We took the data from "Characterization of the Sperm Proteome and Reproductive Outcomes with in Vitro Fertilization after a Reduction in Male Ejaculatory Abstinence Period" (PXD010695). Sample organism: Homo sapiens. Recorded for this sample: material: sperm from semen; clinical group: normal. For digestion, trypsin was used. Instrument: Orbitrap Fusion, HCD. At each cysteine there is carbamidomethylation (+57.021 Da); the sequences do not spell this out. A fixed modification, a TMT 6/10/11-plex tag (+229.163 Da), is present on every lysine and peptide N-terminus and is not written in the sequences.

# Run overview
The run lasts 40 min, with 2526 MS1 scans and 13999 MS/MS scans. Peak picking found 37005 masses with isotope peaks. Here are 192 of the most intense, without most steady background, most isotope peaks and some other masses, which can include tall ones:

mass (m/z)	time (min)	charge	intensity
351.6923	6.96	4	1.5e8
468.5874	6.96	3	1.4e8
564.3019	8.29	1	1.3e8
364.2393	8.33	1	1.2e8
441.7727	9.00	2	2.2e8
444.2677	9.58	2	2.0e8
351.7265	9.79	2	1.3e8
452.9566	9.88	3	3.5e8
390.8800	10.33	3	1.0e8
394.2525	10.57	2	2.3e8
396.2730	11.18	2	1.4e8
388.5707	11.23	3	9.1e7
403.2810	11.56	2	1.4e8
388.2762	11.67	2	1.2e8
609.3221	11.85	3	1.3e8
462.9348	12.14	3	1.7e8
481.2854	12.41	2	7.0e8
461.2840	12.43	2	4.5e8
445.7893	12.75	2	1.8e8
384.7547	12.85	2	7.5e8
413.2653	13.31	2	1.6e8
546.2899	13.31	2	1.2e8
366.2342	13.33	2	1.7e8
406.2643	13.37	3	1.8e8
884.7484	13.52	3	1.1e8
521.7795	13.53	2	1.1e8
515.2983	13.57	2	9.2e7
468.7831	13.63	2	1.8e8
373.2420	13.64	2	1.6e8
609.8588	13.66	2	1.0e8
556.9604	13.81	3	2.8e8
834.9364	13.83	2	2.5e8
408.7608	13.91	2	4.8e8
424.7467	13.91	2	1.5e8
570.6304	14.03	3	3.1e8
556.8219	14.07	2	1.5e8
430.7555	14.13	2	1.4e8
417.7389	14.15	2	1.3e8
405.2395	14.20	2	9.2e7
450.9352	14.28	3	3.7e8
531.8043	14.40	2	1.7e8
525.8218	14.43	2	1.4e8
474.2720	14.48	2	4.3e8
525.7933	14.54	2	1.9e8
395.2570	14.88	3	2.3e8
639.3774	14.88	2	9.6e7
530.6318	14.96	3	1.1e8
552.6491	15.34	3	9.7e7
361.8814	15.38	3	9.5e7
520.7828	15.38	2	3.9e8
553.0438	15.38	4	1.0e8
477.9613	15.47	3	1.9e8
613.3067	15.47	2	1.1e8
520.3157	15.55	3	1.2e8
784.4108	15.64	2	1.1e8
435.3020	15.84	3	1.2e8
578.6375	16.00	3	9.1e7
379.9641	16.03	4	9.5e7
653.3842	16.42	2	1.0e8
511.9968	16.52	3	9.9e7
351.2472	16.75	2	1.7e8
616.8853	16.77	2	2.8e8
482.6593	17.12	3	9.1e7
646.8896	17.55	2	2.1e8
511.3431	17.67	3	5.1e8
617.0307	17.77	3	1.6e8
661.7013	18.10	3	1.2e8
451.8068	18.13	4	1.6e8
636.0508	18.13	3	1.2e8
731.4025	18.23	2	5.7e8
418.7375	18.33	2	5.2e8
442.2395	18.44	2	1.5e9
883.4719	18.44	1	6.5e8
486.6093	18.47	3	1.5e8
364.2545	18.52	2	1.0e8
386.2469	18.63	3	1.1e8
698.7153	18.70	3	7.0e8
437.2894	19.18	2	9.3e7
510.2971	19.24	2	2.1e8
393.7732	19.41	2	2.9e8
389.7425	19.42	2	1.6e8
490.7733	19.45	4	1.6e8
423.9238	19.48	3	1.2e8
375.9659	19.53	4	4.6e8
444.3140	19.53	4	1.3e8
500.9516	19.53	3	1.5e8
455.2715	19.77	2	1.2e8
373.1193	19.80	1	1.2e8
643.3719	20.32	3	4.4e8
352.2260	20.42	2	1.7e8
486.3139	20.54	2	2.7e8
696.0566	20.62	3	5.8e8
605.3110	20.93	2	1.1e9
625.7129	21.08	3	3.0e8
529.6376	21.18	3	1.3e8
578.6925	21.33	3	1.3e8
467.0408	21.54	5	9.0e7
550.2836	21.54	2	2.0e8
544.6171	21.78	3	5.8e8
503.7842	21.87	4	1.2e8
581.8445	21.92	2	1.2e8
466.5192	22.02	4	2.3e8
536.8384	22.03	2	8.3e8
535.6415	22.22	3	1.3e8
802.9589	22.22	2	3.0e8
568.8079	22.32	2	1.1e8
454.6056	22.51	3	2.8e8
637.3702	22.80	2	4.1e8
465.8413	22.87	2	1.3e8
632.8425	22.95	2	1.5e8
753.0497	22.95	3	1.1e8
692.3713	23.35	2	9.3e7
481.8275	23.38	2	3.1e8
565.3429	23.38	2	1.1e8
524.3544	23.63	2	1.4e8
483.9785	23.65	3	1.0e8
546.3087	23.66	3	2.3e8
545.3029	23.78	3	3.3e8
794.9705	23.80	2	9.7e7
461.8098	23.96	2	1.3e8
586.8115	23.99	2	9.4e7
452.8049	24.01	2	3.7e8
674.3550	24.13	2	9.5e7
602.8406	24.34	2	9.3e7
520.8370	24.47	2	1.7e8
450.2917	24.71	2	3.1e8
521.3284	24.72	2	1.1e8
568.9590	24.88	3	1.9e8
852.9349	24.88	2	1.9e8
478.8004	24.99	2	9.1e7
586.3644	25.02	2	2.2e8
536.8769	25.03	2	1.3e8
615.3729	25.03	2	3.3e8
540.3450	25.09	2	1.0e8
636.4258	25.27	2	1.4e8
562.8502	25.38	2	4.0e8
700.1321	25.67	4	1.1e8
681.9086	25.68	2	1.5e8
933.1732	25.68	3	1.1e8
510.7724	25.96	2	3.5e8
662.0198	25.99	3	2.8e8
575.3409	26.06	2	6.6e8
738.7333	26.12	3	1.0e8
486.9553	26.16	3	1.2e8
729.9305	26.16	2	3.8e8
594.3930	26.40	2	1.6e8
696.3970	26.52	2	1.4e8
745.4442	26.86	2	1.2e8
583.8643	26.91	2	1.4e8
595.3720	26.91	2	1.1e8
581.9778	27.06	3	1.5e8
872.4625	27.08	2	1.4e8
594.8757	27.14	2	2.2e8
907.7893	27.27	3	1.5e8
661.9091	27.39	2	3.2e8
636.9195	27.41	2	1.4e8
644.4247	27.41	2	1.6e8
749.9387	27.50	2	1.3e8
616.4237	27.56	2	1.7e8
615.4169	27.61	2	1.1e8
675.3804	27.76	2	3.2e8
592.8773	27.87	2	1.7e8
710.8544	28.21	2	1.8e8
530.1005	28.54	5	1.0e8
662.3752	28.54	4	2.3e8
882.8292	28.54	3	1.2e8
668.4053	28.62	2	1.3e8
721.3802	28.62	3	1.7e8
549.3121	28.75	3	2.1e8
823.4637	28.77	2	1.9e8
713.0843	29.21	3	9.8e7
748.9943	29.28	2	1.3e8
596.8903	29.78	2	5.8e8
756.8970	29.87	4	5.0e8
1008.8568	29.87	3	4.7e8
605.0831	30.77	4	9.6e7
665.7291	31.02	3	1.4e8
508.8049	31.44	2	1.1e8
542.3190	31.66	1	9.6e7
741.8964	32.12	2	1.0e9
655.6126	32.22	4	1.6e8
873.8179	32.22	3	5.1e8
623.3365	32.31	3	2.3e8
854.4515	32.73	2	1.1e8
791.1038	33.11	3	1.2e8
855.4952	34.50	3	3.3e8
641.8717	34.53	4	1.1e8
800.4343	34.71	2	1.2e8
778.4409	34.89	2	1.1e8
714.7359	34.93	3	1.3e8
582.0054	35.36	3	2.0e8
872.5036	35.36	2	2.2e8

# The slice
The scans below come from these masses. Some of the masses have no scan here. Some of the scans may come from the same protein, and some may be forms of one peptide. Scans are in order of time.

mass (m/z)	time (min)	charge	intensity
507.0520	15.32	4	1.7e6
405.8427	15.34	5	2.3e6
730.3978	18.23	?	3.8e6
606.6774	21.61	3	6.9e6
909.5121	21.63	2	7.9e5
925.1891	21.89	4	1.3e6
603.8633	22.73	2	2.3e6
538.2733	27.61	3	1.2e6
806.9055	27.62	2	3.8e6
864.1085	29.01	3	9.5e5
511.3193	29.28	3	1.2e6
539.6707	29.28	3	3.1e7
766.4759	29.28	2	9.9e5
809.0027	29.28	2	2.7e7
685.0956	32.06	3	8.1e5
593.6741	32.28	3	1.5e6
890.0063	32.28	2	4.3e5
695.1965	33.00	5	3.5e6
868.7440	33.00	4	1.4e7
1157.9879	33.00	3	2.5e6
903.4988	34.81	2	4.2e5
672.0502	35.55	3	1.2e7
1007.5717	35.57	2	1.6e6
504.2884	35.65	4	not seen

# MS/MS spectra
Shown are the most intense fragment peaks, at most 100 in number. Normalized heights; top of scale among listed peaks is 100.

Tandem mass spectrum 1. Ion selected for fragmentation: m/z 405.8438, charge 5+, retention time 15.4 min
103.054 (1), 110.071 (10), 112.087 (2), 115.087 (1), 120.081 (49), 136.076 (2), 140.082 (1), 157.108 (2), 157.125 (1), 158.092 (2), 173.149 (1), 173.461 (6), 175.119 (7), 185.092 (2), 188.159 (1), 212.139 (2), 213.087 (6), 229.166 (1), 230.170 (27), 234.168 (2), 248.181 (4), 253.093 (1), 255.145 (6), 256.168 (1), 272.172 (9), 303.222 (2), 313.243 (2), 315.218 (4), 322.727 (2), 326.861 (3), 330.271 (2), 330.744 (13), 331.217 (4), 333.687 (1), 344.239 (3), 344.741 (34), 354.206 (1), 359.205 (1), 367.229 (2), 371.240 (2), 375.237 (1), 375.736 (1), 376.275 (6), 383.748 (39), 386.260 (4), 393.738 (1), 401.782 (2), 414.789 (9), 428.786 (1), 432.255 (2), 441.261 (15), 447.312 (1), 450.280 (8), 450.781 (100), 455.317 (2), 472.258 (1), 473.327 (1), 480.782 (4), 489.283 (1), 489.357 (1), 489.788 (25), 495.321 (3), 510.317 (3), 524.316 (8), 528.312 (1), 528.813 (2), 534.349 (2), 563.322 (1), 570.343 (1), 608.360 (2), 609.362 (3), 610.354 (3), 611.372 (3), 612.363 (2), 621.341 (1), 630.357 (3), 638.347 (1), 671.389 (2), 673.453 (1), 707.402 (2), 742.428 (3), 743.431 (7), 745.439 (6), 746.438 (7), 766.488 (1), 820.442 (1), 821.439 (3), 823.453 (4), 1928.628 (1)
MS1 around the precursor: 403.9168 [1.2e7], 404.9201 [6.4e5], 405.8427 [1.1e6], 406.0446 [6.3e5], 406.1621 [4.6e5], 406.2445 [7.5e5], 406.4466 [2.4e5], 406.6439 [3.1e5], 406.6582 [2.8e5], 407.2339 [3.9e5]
Proposed peptide: TKPDFPDHKPR
Confidence: confident
Annotated peaks: {"175.119": "y1", "272.172": "y2", "315.218": "y3++", "766.488": "y4", "383.748": "y4++", "256.168": "y4+++", "441.261": "y5++", "489.788": "y6++", "326.861": "y6+++", "563.322": "y7++", "331.217": "b1", "344.741": "b2++", "450.781": "b4++", "524.316": "b5++", "630.357": "b7++", "157.108": "y1-H2O", "158.092": "y1-NH3", "255.145": "y2-NH3", "375.237": "y4-NH3++", "432.255": "y5-H2O++", "480.782": "y6-H2O++", "303.222": "a1", "185.092": "int PD-CO", "213.087": "int PD", "253.093": "int DH", "455.317": "int KP", "495.321": "int HK", "570.343": "int KPD", "610.354": "int DHK", "707.402": "int PDHK", "110.071": "immonium H", "112.087": "immonium R-NH3", "120.081": "immonium F", "230.170": "cleaved tag"}

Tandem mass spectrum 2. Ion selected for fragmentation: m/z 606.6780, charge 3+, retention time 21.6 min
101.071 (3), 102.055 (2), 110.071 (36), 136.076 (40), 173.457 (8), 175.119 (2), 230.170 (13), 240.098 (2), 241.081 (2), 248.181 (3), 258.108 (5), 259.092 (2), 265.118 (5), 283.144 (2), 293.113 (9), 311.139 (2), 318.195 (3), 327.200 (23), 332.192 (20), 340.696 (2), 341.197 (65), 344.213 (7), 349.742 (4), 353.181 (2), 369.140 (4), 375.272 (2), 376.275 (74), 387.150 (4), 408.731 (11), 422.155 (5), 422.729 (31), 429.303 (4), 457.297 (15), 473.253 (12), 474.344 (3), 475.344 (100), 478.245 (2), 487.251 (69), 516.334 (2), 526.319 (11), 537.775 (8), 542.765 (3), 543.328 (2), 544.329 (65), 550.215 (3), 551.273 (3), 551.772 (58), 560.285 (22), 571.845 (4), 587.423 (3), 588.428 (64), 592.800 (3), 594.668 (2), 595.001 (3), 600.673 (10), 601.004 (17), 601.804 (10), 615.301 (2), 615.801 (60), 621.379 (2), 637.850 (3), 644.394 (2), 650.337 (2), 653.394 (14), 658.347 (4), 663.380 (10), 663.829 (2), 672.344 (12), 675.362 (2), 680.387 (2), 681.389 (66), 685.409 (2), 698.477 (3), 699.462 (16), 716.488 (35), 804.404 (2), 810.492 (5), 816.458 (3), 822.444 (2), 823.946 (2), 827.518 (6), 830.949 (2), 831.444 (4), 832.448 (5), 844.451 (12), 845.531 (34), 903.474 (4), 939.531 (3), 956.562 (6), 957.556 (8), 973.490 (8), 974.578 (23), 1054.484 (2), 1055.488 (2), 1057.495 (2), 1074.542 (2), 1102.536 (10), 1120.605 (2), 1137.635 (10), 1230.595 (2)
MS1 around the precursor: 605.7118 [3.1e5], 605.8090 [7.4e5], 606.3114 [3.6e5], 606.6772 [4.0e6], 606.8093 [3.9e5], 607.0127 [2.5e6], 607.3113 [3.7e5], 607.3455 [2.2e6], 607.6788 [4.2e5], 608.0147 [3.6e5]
Proposed peptide: NISHYEEQLVK
Confidence: confident
Annotated peaks: {"376.275": "y1", "475.344": "y2", "588.428": "y3", "716.488": "y4", "845.531": "y5", "974.578": "y6", "1137.635": "y7", "637.850": "y8++", "344.213": "b1", "457.297": "b2", "544.329": "b3", "681.389": "b4", "341.197": "b4++", "844.451": "b5", "422.729": "b5++", "973.490": "b6", "487.251": "b6++", "1102.536": "b7", "551.772": "b7++", "1230.595": "b8", "615.801": "b8++", "672.344": "b9++", "698.477": "y4-H2O", "699.462": "y4-NH3", "827.518": "y5-H2O", "956.562": "y6-H2O", "1120.605": "y7-NH3", "526.319": "b3-H2O", "663.380": "b4-H2O", "332.192": "b4-H2O++", "478.245": "b6-H2O++", "542.765": "b7-H2O++", "663.829": "b9-NH3++", "429.303": "a2", "516.334": "a3", "653.394": "a4", "816.458": "a5", "1074.542": "a7", "600.673": "prec-H2O+++", "601.004": "prec-NH3+++", "240.098": "int EQ-H2O", "241.081": "int EE-H2O", "258.108": "int EQ", "259.092": "int EE", "265.118": "int YE-CO", "293.113": "int YE", "369.140": "int EEQ-H2O", "387.150": "int EEQ", "422.155": "int YEE", "550.215": "int YEEQ", "101.071": "immonium Q", "102.055": "immonium E", "110.071": "immonium H", "136.076": "immonium Y", "230.170": "cleaved tag"}

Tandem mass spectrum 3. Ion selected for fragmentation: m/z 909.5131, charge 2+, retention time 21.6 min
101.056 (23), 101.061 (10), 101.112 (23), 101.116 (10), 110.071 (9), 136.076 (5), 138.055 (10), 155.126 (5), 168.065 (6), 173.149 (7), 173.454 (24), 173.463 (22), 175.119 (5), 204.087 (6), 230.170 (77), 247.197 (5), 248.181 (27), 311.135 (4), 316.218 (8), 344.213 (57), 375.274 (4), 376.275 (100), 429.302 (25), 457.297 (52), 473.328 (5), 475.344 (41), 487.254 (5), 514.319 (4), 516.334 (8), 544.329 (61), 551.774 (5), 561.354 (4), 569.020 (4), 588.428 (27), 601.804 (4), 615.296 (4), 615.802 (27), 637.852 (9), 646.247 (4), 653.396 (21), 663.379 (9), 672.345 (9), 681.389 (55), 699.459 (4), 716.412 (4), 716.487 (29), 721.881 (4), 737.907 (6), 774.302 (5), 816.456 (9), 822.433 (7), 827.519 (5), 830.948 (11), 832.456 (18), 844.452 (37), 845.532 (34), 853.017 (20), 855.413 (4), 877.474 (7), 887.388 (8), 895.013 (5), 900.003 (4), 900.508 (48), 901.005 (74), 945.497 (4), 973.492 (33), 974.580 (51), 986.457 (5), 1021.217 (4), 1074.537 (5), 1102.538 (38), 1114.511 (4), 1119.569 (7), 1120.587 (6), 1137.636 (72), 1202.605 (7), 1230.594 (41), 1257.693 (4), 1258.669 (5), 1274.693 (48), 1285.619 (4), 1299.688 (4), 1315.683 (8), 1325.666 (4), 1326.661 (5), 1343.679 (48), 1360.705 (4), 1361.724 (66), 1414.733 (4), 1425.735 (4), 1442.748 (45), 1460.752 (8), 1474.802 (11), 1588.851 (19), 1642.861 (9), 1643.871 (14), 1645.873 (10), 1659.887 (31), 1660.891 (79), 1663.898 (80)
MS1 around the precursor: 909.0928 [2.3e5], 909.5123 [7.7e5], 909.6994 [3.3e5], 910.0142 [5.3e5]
Same neutral mass as scan 2, at another charge and at about the same time. Shared peaks include scan 2's y1, y2, y3, y4, y5, y6, y7 and y8++.
Proposed peptide: NISHYEEQLVK
Confidence: confident
Annotated peaks: {"376.275": "y1", "475.344": "y2", "588.428": "y3", "716.487": "y4", "845.532": "y5", "974.580": "y6", "1137.636": "y7", "1274.693": "y8", "637.852": "y8++", "1361.724": "y9", "1474.802": "y10", "737.907": "y10++", "344.213": "b1", "457.297": "b2", "544.329": "b3", "681.389": "b4", "844.452": "b5", "973.492": "b6", "487.254": "b6++", "1102.538": "b7", "551.774": "b7++", "1230.594": "b8", "615.802": "b8++", "1343.679": "b9", "672.345": "b9++", "1442.748": "b10", "721.881": "b10++", "699.459": "y4-NH3", "827.519": "y5-H2O", "663.379": "b4-H2O", "1325.666": "b9-H2O", "1326.661": "b9-NH3", "316.218": "a1", "429.302": "a2", "516.334": "a3", "653.396": "a4", "816.456": "a5", "945.497": "a6", "1074.537": "a7", "1202.605": "a8", "1315.683": "a9", "900.508": "prec-H2O++", "901.005": "prec-NH3++", "110.071": "immonium H", "136.076": "immonium Y", "230.170": "cleaved tag"}

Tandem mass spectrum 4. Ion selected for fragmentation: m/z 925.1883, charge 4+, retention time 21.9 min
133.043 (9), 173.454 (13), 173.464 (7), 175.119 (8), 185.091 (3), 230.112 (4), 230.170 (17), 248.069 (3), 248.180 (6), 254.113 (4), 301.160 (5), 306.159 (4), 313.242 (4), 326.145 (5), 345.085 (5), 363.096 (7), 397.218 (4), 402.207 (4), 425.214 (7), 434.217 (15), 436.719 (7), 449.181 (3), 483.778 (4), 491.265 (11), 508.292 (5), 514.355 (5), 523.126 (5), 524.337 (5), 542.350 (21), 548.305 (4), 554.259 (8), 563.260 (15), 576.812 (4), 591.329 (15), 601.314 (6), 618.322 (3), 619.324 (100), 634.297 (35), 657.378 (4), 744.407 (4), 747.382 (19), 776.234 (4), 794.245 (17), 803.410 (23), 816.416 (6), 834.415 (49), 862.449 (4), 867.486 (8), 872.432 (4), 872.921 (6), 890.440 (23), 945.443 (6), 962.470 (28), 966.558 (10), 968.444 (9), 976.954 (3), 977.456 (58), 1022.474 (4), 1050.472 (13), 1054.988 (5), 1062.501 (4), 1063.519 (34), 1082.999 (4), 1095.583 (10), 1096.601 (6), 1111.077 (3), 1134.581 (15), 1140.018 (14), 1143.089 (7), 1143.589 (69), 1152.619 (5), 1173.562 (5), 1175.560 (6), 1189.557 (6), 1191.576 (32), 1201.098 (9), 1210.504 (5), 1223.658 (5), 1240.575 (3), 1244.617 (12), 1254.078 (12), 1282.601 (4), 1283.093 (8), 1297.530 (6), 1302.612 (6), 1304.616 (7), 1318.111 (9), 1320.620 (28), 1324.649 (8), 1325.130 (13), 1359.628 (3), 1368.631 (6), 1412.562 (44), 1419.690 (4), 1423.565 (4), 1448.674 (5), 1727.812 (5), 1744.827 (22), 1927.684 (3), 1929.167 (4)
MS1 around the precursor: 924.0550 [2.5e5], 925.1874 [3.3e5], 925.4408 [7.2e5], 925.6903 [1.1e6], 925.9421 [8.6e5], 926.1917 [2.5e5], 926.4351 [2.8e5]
Proposed peptide: SSSQPSSCCSDPSKPGGNVEGATQSLAEQMR
Confidence: confident
Annotated peaks: {"175.119": "y1", "306.159": "y2", "434.217": "y3", "563.260": "y4", "634.297": "y5", "747.382": "y6", "834.415": "y7", "962.470": "y8", "1063.519": "y9", "1191.576": "y11", "1320.620": "y12", "1419.690": "y13", "1744.827": "y17", "872.921": "y17++", "1143.589": "y20++", "1201.098": "y21++", "1244.617": "y22++", "491.265": "b3", "619.324": "b4", "803.410": "b6", "890.440": "b7", "1050.472": "b8", "1210.504": "b9", "1297.530": "b10", "1412.562": "b11", "977.456": "b14++", "1082.999": "b17++", "1140.018": "b18++", "1189.557": "b19++", "1254.078": "b20++", "1282.601": "b21++", "1318.111": "b22++", "1368.631": "b23++", "945.443": "y8-NH3", "1173.562": "y11-H2O", "1302.612": "y12-H2O", "1727.812": "y17-NH3", "1134.581": "y20-H2O++", "601.314": "b4-H2O", "872.432": "b7-H2O", "968.444": "b14-H2O++", "1359.628": "b23-H2O++", "591.329": "a4", "862.449": "a7", "1022.474": "a8", "185.091": "int PS", "230.112": "int TQ", "248.069": "int SC", "326.145": "int PGGN", "345.085": "int CSD-H2O", "363.096": "int CSD", "425.214": "int PGGNV", "523.126": "int CCSD", "524.337": "int PSK-H2O", "542.350": "int PSK", "554.259": "int PGGNVE", "657.378": "int DPSK", "133.043": "immonium C(cam)", "230.170": "cleaved tag", "1283.093": "b21++ isotope"}

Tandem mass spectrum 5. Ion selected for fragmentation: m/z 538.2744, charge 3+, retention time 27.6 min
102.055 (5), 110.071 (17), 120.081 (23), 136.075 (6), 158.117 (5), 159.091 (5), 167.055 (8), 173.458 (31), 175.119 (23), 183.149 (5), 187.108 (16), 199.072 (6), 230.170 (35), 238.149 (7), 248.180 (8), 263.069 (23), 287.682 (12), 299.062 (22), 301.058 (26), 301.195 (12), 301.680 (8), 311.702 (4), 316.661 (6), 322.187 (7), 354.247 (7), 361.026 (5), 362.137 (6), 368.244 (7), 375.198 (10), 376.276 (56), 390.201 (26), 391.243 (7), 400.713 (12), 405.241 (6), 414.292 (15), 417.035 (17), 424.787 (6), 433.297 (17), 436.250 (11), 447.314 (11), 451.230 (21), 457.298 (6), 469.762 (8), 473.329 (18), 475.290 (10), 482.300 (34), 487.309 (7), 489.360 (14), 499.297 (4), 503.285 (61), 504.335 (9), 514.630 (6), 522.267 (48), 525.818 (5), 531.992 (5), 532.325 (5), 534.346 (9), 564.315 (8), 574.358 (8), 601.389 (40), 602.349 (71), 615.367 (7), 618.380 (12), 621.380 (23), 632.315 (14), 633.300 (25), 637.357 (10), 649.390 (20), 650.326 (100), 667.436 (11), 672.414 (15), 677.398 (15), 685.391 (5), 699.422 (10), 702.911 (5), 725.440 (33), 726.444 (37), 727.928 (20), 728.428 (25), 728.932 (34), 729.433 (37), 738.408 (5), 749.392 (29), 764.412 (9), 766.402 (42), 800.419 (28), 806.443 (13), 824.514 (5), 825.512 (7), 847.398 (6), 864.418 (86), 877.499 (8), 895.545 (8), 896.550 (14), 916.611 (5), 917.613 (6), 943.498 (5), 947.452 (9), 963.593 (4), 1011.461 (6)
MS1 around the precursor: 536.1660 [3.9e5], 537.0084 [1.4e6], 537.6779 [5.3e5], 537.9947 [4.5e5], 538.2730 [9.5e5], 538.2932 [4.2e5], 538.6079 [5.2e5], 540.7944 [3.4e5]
Proposed peptide: CLVM[Oxidation]DVQAFER
Confidence: confident
Annotated peaks: {"175.119": "y1", "451.230": "y3", "522.267": "y4", "650.326": "y5", "375.198": "y6++", "1011.461": "y8", "390.201": "b1", "503.285": "b2", "602.349": "b3", "749.392": "b4", "864.418": "b5", "632.315": "y5-H2O", "633.300": "y5-NH3", "316.661": "y5-H2O++", "847.398": "y7-NH3", "947.452": "y8-CH4SO", "685.391": "b4-CH4SO", "800.419": "b5-CH4SO", "475.290": "a2", "574.358": "a3", "362.137": "int VM[Oxidation]D", "102.055": "immonium E", "120.081": "immonium F", "230.170": "cleaved tag"}

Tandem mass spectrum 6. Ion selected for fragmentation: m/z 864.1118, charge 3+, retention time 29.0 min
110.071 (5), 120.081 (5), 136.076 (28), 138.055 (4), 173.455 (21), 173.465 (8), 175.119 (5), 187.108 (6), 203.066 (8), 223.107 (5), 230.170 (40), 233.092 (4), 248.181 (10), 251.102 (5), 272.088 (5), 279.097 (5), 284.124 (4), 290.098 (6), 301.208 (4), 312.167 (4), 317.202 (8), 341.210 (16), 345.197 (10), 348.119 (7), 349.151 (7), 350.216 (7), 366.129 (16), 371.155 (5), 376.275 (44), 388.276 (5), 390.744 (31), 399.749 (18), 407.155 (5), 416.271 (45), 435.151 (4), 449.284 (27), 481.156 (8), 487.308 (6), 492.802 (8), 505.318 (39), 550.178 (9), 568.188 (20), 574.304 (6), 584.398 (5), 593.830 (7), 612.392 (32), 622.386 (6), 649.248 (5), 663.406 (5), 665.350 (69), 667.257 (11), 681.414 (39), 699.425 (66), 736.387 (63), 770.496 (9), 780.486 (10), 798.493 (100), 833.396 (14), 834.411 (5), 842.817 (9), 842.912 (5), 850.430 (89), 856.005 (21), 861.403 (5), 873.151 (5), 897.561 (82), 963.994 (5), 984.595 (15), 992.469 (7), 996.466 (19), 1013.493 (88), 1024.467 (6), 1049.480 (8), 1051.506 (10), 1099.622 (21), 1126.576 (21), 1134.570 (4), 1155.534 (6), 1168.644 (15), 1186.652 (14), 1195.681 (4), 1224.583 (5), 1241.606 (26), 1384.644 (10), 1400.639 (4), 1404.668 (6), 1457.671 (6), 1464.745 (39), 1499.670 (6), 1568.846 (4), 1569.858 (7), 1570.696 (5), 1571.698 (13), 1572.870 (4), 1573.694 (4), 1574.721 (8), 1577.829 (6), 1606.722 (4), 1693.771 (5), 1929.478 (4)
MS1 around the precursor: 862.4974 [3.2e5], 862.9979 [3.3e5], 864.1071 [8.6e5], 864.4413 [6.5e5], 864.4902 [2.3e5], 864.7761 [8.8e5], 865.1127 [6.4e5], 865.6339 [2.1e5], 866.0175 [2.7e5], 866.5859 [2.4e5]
Proposed peptide: SVPVSVVSDSYDIYNACEK
Confidence: confident
Annotated peaks: {"376.275": "y1", "505.318": "y2", "665.350": "y3", "736.387": "y4", "850.430": "y5", "1013.493": "y6", "1126.576": "y7", "1241.606": "y8", "1404.668": "y9", "1606.722": "y11", "1693.771": "y12", "317.202": "b1", "416.271": "b2", "612.392": "b4", "699.425": "b5", "798.493": "b6", "897.561": "b7", "984.595": "b8", "1099.622": "b9", "1186.652": "b10", "1464.745": "b12", "1577.829": "b13", "487.308": "y2-H2O", "833.396": "y5-NH3", "996.466": "y6-NH3", "1224.583": "y8-NH3", "681.414": "b5-H2O", "780.486": "b6-H2O", "1168.644": "b10-H2O", "388.276": "a2", "584.398": "a4", "770.496": "a6", "187.108": "int VS", "203.066": "int SD", "223.107": "int SY-CO", "233.092": "int SY-H2O", "251.102": "int SY", "272.088": "int SDS-H2O", "279.097": "int YD", "290.098": "int SDS", "348.119": "int DSY-H2O", "349.151": "int YNA", "366.129": "int DSY", "481.156": "int DSYD", "136.076": "immonium Y", "230.170": "cleaved tag"}

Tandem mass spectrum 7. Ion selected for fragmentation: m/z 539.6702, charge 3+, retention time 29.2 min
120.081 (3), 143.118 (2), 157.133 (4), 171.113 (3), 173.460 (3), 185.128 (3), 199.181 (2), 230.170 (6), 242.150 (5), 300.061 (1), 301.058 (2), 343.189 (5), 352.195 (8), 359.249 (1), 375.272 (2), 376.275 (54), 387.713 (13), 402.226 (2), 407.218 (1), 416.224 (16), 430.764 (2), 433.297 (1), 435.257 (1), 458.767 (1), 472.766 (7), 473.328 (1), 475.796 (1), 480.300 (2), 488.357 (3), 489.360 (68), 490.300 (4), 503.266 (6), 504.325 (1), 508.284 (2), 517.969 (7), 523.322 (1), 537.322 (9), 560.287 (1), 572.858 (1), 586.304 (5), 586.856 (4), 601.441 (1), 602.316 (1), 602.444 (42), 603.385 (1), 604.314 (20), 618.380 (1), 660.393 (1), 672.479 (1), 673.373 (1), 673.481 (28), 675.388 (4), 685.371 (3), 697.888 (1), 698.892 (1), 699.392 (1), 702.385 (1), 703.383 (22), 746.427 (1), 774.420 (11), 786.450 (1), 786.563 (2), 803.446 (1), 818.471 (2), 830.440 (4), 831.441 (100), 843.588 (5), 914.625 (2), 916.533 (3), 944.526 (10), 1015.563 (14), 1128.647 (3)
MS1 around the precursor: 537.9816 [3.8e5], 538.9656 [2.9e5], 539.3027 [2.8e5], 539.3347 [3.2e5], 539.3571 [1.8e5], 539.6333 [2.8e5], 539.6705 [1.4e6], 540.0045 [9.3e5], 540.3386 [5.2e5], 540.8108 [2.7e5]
Proposed peptide: GTDTVAGLALIK
Confidence: confident
Annotated peaks: {"376.275": "y1", "489.360": "y2", "602.444": "y3", "673.481": "y4", "786.563": "y5", "843.588": "y6", "914.625": "y7", "503.266": "b3", "604.314": "b4", "703.383": "b5", "774.420": "b6", "831.441": "b7", "944.526": "b8", "1015.563": "b9", "1128.647": "b10", "359.249": "y1-NH3", "586.304": "b4-H2O", "685.371": "b5-H2O", "675.388": "a5", "746.427": "a6", "803.446": "a7", "916.533": "a8", "143.118": "int VA-CO", "157.133": "int LA-CO", "171.113": "int VA", "185.128": "int LA", "242.150": "int AGL", "230.170": "cleaved tag"}

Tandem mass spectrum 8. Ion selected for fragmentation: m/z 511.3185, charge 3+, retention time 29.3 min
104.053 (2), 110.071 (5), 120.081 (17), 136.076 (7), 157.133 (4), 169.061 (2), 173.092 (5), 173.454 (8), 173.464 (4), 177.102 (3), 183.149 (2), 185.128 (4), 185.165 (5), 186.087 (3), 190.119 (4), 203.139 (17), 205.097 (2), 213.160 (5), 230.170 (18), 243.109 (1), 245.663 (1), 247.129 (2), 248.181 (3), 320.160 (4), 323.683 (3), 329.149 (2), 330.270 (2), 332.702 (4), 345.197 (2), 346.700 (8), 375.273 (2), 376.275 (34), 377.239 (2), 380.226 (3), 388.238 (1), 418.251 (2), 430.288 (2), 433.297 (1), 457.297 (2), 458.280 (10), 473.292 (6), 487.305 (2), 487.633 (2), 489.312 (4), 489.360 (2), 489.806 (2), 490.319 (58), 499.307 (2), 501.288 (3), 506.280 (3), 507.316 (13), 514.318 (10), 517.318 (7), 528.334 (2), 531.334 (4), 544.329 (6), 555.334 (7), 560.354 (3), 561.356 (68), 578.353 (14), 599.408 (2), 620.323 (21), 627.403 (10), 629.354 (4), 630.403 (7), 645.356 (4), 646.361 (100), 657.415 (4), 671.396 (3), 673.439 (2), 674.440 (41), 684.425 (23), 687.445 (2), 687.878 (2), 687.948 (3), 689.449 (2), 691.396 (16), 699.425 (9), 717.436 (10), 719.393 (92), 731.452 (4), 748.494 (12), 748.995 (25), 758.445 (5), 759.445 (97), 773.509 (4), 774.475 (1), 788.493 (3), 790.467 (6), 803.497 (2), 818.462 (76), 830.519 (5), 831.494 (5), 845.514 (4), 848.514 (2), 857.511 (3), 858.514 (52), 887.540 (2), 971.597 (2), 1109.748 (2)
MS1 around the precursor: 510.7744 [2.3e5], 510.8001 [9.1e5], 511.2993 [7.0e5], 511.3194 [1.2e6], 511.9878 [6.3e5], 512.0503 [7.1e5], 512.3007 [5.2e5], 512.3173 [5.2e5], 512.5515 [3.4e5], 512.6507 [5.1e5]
Proposed peptide: STLDIVLANK
Confidence: confident
Annotated peaks: {"376.275": "y1", "490.319": "y2", "245.663": "y2++", "561.356": "y3", "674.440": "y4", "773.509": "y5", "418.251": "b2", "531.334": "b3", "646.361": "b4", "759.445": "b5", "858.514": "b6", "971.597": "b7", "473.292": "y2-NH3", "544.329": "y3-NH3", "657.415": "y4-NH3", "731.452": "a5", "830.519": "a6", "157.133": "int LA-CO", "185.128": "int LA", "185.165": "int IV-CO", "186.087": "int AN", "213.160": "int IV", "230.170": "cleaved tag"}

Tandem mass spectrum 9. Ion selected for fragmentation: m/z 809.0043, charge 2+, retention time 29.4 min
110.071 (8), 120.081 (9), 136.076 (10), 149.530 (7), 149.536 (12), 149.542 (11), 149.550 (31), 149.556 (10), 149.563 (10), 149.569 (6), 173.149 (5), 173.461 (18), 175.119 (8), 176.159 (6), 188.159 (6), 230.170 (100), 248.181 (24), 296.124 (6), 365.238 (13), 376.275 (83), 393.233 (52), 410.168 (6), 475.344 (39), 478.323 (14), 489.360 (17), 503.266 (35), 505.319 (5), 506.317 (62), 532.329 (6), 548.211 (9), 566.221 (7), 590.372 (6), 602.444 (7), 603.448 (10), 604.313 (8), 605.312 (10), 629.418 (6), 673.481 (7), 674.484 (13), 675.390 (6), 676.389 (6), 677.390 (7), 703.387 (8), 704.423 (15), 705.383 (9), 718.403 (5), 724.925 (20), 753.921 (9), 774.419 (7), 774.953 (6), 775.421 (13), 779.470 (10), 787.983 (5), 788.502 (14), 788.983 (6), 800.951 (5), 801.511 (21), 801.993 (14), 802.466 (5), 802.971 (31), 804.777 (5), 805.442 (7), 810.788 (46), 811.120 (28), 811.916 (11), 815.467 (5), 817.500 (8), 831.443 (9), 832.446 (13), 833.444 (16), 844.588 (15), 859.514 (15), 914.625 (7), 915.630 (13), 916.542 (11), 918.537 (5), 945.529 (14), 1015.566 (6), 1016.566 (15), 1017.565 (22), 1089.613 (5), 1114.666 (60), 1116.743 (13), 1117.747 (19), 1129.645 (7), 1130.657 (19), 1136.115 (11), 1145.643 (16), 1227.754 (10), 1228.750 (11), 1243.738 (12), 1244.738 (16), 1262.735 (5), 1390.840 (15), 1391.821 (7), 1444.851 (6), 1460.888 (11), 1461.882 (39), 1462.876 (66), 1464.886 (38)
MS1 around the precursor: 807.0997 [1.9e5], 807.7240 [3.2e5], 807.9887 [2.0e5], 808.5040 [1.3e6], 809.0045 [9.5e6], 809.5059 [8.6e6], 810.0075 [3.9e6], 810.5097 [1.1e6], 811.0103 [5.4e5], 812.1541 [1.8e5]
Same neutral mass as scan 7, at another charge and at about the same time. Shared peaks include that scan's b6, b7, b9, y1, y2, y3, y4 and y7.
Proposed peptide: GTDTVAGLALIK
Confidence: probable
Annotated peaks: {"376.275": "y1", "489.360": "y2", "602.444": "y3", "673.481": "y4", "914.625": "y7", "503.266": "b3", "604.313": "b4", "703.387": "b5", "774.419": "b6", "831.443": "b7", "1015.566": "b9", "675.390": "a5", "230.170": "cleaved tag"}

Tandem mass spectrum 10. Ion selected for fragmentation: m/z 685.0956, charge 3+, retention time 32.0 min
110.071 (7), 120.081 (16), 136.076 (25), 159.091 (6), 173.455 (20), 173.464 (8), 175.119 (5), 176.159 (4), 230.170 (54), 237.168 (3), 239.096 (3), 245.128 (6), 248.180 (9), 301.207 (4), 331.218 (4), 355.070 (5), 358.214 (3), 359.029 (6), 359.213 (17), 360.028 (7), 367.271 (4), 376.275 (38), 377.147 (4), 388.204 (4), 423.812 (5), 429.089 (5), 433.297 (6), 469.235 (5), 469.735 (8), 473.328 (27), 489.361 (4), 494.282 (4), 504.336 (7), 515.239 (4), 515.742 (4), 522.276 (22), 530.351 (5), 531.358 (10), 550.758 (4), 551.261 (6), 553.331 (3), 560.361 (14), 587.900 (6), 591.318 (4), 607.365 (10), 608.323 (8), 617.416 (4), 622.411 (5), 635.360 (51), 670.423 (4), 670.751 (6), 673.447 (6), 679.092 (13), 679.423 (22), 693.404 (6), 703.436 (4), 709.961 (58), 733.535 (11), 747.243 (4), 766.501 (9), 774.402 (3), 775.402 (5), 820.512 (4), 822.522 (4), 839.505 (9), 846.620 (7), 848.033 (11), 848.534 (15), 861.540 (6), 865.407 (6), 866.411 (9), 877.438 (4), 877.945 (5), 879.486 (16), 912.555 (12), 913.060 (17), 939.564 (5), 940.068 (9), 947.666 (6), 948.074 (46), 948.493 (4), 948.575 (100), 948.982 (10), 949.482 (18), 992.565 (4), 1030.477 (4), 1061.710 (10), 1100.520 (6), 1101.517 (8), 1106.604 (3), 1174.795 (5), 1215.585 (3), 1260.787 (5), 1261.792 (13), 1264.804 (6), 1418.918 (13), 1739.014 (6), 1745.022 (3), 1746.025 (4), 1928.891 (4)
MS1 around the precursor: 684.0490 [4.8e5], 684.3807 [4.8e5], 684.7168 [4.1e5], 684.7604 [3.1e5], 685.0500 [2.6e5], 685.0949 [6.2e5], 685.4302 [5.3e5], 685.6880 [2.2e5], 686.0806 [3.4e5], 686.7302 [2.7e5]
Proposed peptide: EYLPFLNTLKK
Confidence: confident
Annotated peaks: {"376.275": "y1", "733.535": "y2", "367.271": "y2++", "846.620": "y3", "423.812": "y3++", "947.666": "y4", "1061.710": "y5", "531.358": "y5++", "1174.795": "y6", "587.900": "y6++", "1418.918": "y8", "709.961": "y8++", "766.501": "y9++", "848.033": "y10++", "359.213": "b1", "522.276": "b2", "635.360": "b3", "879.486": "b5", "992.565": "b6", "1106.604": "b7", "839.505": "b10++", "331.218": "a1", "494.282": "a2", "607.365": "a3", "679.092": "prec-H2O+++", "679.423": "prec-NH3+++", "358.214": "int LPF", "120.081": "immonium F", "136.076": "immonium Y", "230.170": "cleaved tag", "848.534": "y10++ isotope"}

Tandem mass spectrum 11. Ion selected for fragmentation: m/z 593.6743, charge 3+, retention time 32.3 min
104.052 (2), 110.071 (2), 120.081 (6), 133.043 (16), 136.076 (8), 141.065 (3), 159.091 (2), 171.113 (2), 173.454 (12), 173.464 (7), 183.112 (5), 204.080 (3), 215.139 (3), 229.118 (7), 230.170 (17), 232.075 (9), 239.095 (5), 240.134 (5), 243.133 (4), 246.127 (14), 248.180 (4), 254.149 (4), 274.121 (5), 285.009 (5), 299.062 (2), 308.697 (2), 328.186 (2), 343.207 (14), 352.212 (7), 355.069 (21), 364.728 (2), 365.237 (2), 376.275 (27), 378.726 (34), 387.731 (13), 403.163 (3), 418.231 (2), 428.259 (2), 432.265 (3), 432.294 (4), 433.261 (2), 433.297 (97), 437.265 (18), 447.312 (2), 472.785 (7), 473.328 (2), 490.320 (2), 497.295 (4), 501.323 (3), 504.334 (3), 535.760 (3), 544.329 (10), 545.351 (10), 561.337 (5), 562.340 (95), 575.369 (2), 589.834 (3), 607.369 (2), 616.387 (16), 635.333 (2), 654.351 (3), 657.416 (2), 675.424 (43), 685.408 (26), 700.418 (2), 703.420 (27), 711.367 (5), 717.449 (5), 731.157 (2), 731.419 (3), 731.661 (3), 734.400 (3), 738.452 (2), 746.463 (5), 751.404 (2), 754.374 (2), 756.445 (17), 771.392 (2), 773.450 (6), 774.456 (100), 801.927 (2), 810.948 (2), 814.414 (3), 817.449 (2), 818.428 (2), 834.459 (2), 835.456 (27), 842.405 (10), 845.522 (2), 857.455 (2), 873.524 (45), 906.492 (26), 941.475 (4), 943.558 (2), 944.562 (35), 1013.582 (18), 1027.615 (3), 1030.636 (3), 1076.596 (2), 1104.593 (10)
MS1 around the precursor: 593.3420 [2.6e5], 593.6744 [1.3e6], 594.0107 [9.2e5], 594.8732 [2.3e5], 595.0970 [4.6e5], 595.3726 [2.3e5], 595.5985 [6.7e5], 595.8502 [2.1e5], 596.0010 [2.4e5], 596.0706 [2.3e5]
Proposed peptide: TTLASAVACLEGK
Confidence: confident
Annotated peaks: {"376.275": "y1", "433.297": "y2", "562.340": "y3", "675.424": "y4", "835.456": "y5", "418.231": "y5++", "906.492": "y6", "1076.596": "y8", "432.265": "b2", "545.351": "b3", "616.387": "b4", "703.420": "b5", "774.456": "b6", "873.524": "b7", "944.562": "b8", "1104.593": "b9", "544.329": "y3-H2O", "657.416": "y4-H2O", "817.449": "y5-H2O", "818.428": "y5-NH3", "685.408": "b5-H2O", "756.445": "b6-H2O", "746.463": "a6", "171.113": "int AV", "204.080": "int AC-CO", "215.139": "int TL", "232.075": "int AC", "243.133": "int LE", "246.127": "int CL-CO", "274.121": "int CL", "403.163": "int CLE", "133.043": "immonium C(cam)", "230.170": "cleaved tag"}

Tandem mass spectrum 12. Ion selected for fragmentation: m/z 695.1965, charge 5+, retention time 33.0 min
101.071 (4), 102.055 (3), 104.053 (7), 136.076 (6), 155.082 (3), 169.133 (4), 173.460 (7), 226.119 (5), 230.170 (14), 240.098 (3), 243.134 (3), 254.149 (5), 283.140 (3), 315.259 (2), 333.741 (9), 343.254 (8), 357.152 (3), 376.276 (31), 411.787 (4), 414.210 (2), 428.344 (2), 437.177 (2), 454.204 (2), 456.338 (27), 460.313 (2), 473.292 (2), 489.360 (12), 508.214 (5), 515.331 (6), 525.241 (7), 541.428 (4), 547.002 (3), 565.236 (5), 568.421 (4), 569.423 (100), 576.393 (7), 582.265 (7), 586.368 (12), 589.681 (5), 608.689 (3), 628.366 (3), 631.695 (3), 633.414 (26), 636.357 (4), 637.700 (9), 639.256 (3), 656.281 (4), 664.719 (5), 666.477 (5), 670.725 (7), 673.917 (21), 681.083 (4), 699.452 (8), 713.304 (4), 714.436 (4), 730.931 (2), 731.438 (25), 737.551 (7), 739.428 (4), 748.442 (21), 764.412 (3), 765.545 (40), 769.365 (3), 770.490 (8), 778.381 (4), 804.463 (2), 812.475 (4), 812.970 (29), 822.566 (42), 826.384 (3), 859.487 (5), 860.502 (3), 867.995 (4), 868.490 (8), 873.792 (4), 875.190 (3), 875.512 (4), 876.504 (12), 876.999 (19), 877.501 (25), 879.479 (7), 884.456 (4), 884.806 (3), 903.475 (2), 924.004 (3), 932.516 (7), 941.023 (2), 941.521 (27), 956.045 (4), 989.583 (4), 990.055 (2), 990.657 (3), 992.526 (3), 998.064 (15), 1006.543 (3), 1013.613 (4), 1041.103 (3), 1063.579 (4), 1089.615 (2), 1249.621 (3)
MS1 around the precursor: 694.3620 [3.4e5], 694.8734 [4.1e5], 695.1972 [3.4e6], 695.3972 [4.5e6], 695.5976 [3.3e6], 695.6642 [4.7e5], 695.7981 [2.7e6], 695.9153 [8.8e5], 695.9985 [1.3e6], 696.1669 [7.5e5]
Proposed peptide: LILPVGPAGGNQMLEQYDKLQDGSIK
Confidence: confident
Annotated peaks: {"376.276": "y1", "489.360": "y2", "576.393": "y3", "633.414": "y4", "748.442": "y5", "876.504": "y6", "989.583": "y7", "731.438": "y9++", "812.970": "y10++", "876.999": "y11++", "941.521": "y12++", "998.064": "y13++", "1063.579": "y14++", "343.254": "b1", "456.338": "b2", "569.423": "b3", "666.477": "b4", "765.545": "b5", "822.566": "b6", "990.657": "b8", "804.463": "y10-NH3++", "867.995": "y11-H2O++", "868.490": "y11-NH3++", "932.516": "y12-H2O++", "315.259": "a1", "428.344": "a2", "541.428": "a3", "737.551": "a5", "155.082": "int GP", "226.119": "int GPA", "243.134": "int LE", "254.149": "int PVG", "283.140": "int GPAG", "357.152": "int GGNQ", "473.292": "int DK", "525.241": "int PAGGNQ", "636.357": "int YDK", "714.436": "int DKLQ", "764.412": "int QYDK", "101.071": "immonium Q", "102.055": "immonium E", "104.053": "immonium M", "136.076": "immonium Y", "230.170": "cleaved tag", "877.501": "y11++ isotope"}

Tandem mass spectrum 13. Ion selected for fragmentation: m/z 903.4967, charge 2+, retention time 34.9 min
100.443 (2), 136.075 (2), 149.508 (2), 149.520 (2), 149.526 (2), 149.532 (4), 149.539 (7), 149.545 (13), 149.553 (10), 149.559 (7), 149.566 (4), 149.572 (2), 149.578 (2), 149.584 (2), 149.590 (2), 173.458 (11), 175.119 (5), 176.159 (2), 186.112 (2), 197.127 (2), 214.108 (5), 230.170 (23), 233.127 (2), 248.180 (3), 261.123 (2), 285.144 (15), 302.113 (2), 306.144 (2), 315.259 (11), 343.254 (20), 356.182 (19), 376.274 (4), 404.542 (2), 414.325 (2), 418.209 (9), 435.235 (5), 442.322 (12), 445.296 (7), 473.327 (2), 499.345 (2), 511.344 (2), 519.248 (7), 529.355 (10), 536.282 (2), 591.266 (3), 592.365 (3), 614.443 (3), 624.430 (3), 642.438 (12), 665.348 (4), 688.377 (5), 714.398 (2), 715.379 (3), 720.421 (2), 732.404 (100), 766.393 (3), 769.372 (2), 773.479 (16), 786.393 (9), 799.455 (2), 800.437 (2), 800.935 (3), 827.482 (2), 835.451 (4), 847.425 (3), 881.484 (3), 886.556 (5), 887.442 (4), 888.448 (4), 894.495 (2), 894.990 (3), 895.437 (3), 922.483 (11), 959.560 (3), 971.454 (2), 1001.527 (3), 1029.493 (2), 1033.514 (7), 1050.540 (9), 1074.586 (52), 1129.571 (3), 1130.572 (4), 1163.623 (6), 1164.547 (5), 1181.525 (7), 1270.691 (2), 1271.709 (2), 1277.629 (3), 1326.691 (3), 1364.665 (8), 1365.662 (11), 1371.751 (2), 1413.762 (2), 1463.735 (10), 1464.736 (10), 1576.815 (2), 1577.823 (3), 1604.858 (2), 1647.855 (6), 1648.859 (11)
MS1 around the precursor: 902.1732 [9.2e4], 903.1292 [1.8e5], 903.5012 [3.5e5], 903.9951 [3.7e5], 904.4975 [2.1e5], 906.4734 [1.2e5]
Proposed peptide: IVSLMWDPVTPYR
Confidence: confident
Annotated peaks: {"175.119": "y1", "435.235": "y3", "536.282": "y4", "732.404": "y6", "847.425": "y7", "1033.514": "y8", "1164.547": "y9", "1277.629": "y10", "1364.665": "y11", "1463.735": "y12", "343.254": "b1", "442.322": "b2", "529.355": "b3", "642.438": "b4", "773.479": "b5", "959.560": "b6", "1074.586": "b7", "1371.751": "b10", "418.209": "y3-NH3", "714.398": "y6-H2O", "715.379": "y6-NH3", "511.344": "b3-H2O", "624.430": "b4-H2O", "315.259": "a1", "414.325": "a2", "614.443": "a4", "894.495": "prec-H2O++", "197.127": "int PV", "233.127": "int PY-CO", "261.123": "int PY", "302.113": "int WD", "136.075": "immonium Y", "230.170": "cleaved tag", "894.990": "prec-H2O++ isotope", "1365.662": "y11 isotope", "1464.736": "y12 isotope"}

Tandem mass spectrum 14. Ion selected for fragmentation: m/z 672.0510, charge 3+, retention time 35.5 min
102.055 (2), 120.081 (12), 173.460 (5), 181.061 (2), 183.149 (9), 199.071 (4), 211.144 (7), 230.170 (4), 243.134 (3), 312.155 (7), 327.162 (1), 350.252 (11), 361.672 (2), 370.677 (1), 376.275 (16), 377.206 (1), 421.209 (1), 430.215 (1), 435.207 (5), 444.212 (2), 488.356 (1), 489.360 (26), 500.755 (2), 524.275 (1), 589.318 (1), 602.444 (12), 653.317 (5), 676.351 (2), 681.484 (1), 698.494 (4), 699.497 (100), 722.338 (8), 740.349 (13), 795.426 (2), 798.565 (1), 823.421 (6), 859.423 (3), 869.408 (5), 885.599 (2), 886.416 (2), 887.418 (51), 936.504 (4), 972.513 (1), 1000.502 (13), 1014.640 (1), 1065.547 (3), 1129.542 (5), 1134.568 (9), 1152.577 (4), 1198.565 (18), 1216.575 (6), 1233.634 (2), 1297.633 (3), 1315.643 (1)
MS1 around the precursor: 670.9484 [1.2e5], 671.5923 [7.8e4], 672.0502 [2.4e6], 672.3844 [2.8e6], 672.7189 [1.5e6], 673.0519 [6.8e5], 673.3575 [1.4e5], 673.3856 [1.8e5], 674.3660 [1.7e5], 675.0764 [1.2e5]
Proposed peptide: M[Oxidation]FESFIESVPLLK
Confidence: confident
Annotated peaks: {"376.275": "y1", "489.360": "y2", "602.444": "y3", "699.497": "y4", "350.252": "y4++", "798.565": "y5", "885.599": "y6", "1014.640": "y7", "377.206": "b1", "524.275": "b2", "653.317": "b3", "740.349": "b4", "887.418": "b5", "1000.502": "b6", "1129.542": "b7", "1216.575": "b8", "1315.643": "b9", "681.484": "y4-H2O", "589.318": "b3-CH4SO", "676.351": "b4-CH4SO", "722.338": "b4-H2O", "823.421": "b5-CH4SO", "869.408": "b5-H2O", "936.504": "b6-CH4SO", "1065.547": "b7-CH4SO", "1152.577": "b8-CH4SO", "1198.565": "b8-H2O", "1297.633": "b9-H2O", "859.423": "a5", "972.513": "a6", "183.149": "int PL-CO", "211.144": "int PL", "243.134": "int IE", "102.055": "immonium E", "120.081": "immonium F", "230.170": "cleaved tag"}

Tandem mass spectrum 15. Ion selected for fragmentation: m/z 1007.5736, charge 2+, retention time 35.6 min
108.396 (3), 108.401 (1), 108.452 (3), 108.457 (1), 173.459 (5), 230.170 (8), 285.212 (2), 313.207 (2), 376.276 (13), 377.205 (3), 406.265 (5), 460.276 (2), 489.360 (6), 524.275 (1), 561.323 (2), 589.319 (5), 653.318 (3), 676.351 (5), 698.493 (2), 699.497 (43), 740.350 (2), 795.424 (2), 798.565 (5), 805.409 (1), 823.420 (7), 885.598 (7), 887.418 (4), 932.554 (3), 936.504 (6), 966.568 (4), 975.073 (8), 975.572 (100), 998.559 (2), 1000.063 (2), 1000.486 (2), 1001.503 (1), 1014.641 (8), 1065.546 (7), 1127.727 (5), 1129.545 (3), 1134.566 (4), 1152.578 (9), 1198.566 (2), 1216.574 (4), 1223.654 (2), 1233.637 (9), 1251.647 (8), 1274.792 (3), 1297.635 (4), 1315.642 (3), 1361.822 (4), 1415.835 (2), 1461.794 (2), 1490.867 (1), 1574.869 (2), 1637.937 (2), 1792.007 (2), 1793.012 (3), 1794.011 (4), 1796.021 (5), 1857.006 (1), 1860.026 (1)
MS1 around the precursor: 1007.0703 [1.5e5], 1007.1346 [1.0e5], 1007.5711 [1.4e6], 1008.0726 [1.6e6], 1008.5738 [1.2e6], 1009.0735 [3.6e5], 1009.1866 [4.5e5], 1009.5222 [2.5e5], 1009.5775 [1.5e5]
Same neutral mass as scan 14, in a different charge state and at about the same time. The peaks in common include scan 14's b8, b9, y1, y2, y4, y5, y6 and y7.
Proposed peptide: M[Oxidation]FESFIESVPLLK
Confidence: confident
Annotated peaks: {"376.276": "y1", "489.360": "y2", "699.497": "y4", "798.565": "y5", "885.598": "y6", "1014.641": "y7", "1127.727": "y8", "1274.792": "y9", "1361.822": "y10", "1490.867": "y11", "1637.937": "y12", "377.205": "b1", "524.275": "b2", "653.318": "b3", "740.350": "b4", "887.418": "b5", "1129.545": "b7", "1216.574": "b8", "1315.642": "b9", "460.276": "b2-CH4SO", "589.319": "b3-CH4SO", "676.351": "b4-CH4SO", "823.420": "b5-CH4SO", "936.504": "b6-CH4SO", "1065.546": "b7-CH4SO", "1152.578": "b8-CH4SO", "1198.566": "b8-H2O", "1251.647": "b9-CH4SO", "1297.635": "b9-H2O", "1574.869": "b12-CH4SO", "975.572": "prec-CH4SO++", "998.559": "prec-H2O++", "230.170": "cleaved tag"}

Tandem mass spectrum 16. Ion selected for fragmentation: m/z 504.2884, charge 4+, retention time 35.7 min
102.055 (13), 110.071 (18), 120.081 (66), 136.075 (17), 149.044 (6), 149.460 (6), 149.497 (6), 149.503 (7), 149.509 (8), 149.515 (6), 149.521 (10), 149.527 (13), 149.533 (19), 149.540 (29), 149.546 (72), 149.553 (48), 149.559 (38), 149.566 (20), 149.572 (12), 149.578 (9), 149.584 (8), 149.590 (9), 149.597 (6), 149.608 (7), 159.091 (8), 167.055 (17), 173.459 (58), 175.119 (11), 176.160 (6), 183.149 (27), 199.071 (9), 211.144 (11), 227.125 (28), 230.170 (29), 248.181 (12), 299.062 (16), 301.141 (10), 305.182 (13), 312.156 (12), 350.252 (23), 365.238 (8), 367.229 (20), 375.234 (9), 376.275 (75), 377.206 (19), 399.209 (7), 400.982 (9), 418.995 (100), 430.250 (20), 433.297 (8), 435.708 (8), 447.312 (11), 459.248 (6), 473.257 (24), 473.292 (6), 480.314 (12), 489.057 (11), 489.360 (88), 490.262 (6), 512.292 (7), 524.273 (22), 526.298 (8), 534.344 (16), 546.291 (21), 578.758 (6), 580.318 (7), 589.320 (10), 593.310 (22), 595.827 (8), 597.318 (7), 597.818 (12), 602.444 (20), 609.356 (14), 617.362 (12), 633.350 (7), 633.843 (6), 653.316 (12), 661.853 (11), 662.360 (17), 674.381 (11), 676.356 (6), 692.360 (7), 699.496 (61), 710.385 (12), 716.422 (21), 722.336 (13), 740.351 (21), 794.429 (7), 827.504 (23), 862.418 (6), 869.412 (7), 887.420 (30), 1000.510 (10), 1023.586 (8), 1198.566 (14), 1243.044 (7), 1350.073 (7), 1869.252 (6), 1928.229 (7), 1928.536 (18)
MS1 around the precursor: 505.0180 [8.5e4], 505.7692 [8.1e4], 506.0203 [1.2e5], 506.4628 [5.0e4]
Same neutral mass as scan 14, in a different charge state and at about the same time. The peaks in common include that scan's b4, b5, b6, y1, y2, y3, y4 and y4++.
Proposed peptide: M[Oxidation]FESFIESVPLLK
Confidence: confident
Annotated peaks: {"376.275": "y1", "489.360": "y2", "602.444": "y3", "699.496": "y4", "350.252": "y4++", "377.206": "b1", "524.273": "b2", "653.316": "b3", "740.351": "b4", "887.420": "b5", "1000.510": "b6", "589.320": "b3-CH4SO", "722.336": "b4-H2O", "869.412": "b5-H2O", "1198.566": "b8-H2O", "102.055": "immonium E", "120.081": "immonium F", "230.170": "cleaved tag"}

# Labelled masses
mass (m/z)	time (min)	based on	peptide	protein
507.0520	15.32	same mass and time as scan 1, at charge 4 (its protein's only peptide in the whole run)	TKPDFPDHKPR	SAMD15 (rests on one peptide)
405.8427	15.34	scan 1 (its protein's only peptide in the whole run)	TKPDFPDHKPR	SAMD15 (rests on one peptide)
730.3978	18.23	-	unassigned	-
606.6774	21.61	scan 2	NISHYEEQLVK	PRKAR2A
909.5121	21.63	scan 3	NISHYEEQLVK	PRKAR2A
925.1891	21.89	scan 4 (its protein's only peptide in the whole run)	SSSQPSSCCSDPSKPGGNVEGATQSLAEQMR	SQSTM1 (rests on one peptide)
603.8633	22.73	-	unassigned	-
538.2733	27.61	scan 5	CLVM[Oxidation]DVQAFER	PRKAR2A
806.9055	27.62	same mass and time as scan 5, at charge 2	CLVM[Oxidation]DVQAFER	PRKAR2A
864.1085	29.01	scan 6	SVPVSVVSDSYDIYNACEK	NAMPT
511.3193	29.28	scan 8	STLDIVLANK	RRM1
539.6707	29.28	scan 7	GTDTVAGLALIK	NAMPT
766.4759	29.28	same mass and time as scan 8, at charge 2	STLDIVLANK	RRM1
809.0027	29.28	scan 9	GTDTVAGLALIK	NAMPT
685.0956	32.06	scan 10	EYLPFLNTLKK	ELP1
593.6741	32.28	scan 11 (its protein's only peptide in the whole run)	TTLASAVACLEGK	BRAP (rests on one peptide)
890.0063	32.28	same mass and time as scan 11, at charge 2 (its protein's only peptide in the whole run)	TTLASAVACLEGK	BRAP (rests on one peptide)
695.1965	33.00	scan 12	LILPVGPAGGNQMLEQYDKLQDGSIK	PCMT1
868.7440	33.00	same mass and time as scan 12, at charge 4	LILPVGPAGGNQMLEQYDKLQDGSIK	PCMT1
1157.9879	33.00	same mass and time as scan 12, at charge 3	LILPVGPAGGNQMLEQYDKLQDGSIK	PCMT1
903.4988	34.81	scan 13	IVSLMWDPVTPYR	ELP1
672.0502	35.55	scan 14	M[Oxidation]FESFIESVPLLK	PRKAR2A
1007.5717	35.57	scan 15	M[Oxidation]FESFIESVPLLK	PRKAR2A
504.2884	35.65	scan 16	M[Oxidation]FESFIESVPLLK	PRKAR2A

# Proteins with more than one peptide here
- Scans 2, 3, 5, 14, 15 and 16: 3 peptides of cAMP-dependent protein kinase type II-alpha regulatory subunit (PRKAR2A, P13861). These scans cover residues 251-263, 359-369 and 381-391 of its 404 residues.
- Scans 6, 7 and 9: 2 peptides of Nicotinamide phosphoribosyltransferase (NAMPT, P43490). These scans cover residues 217-228 and 271-289 of its 491 residues.
- Scans 10 and 13: 2 peptides of Elongator complex protein 1 (ELP1, O95163). These scans cover residues 346-358 and 916-926 of its 1332 residues.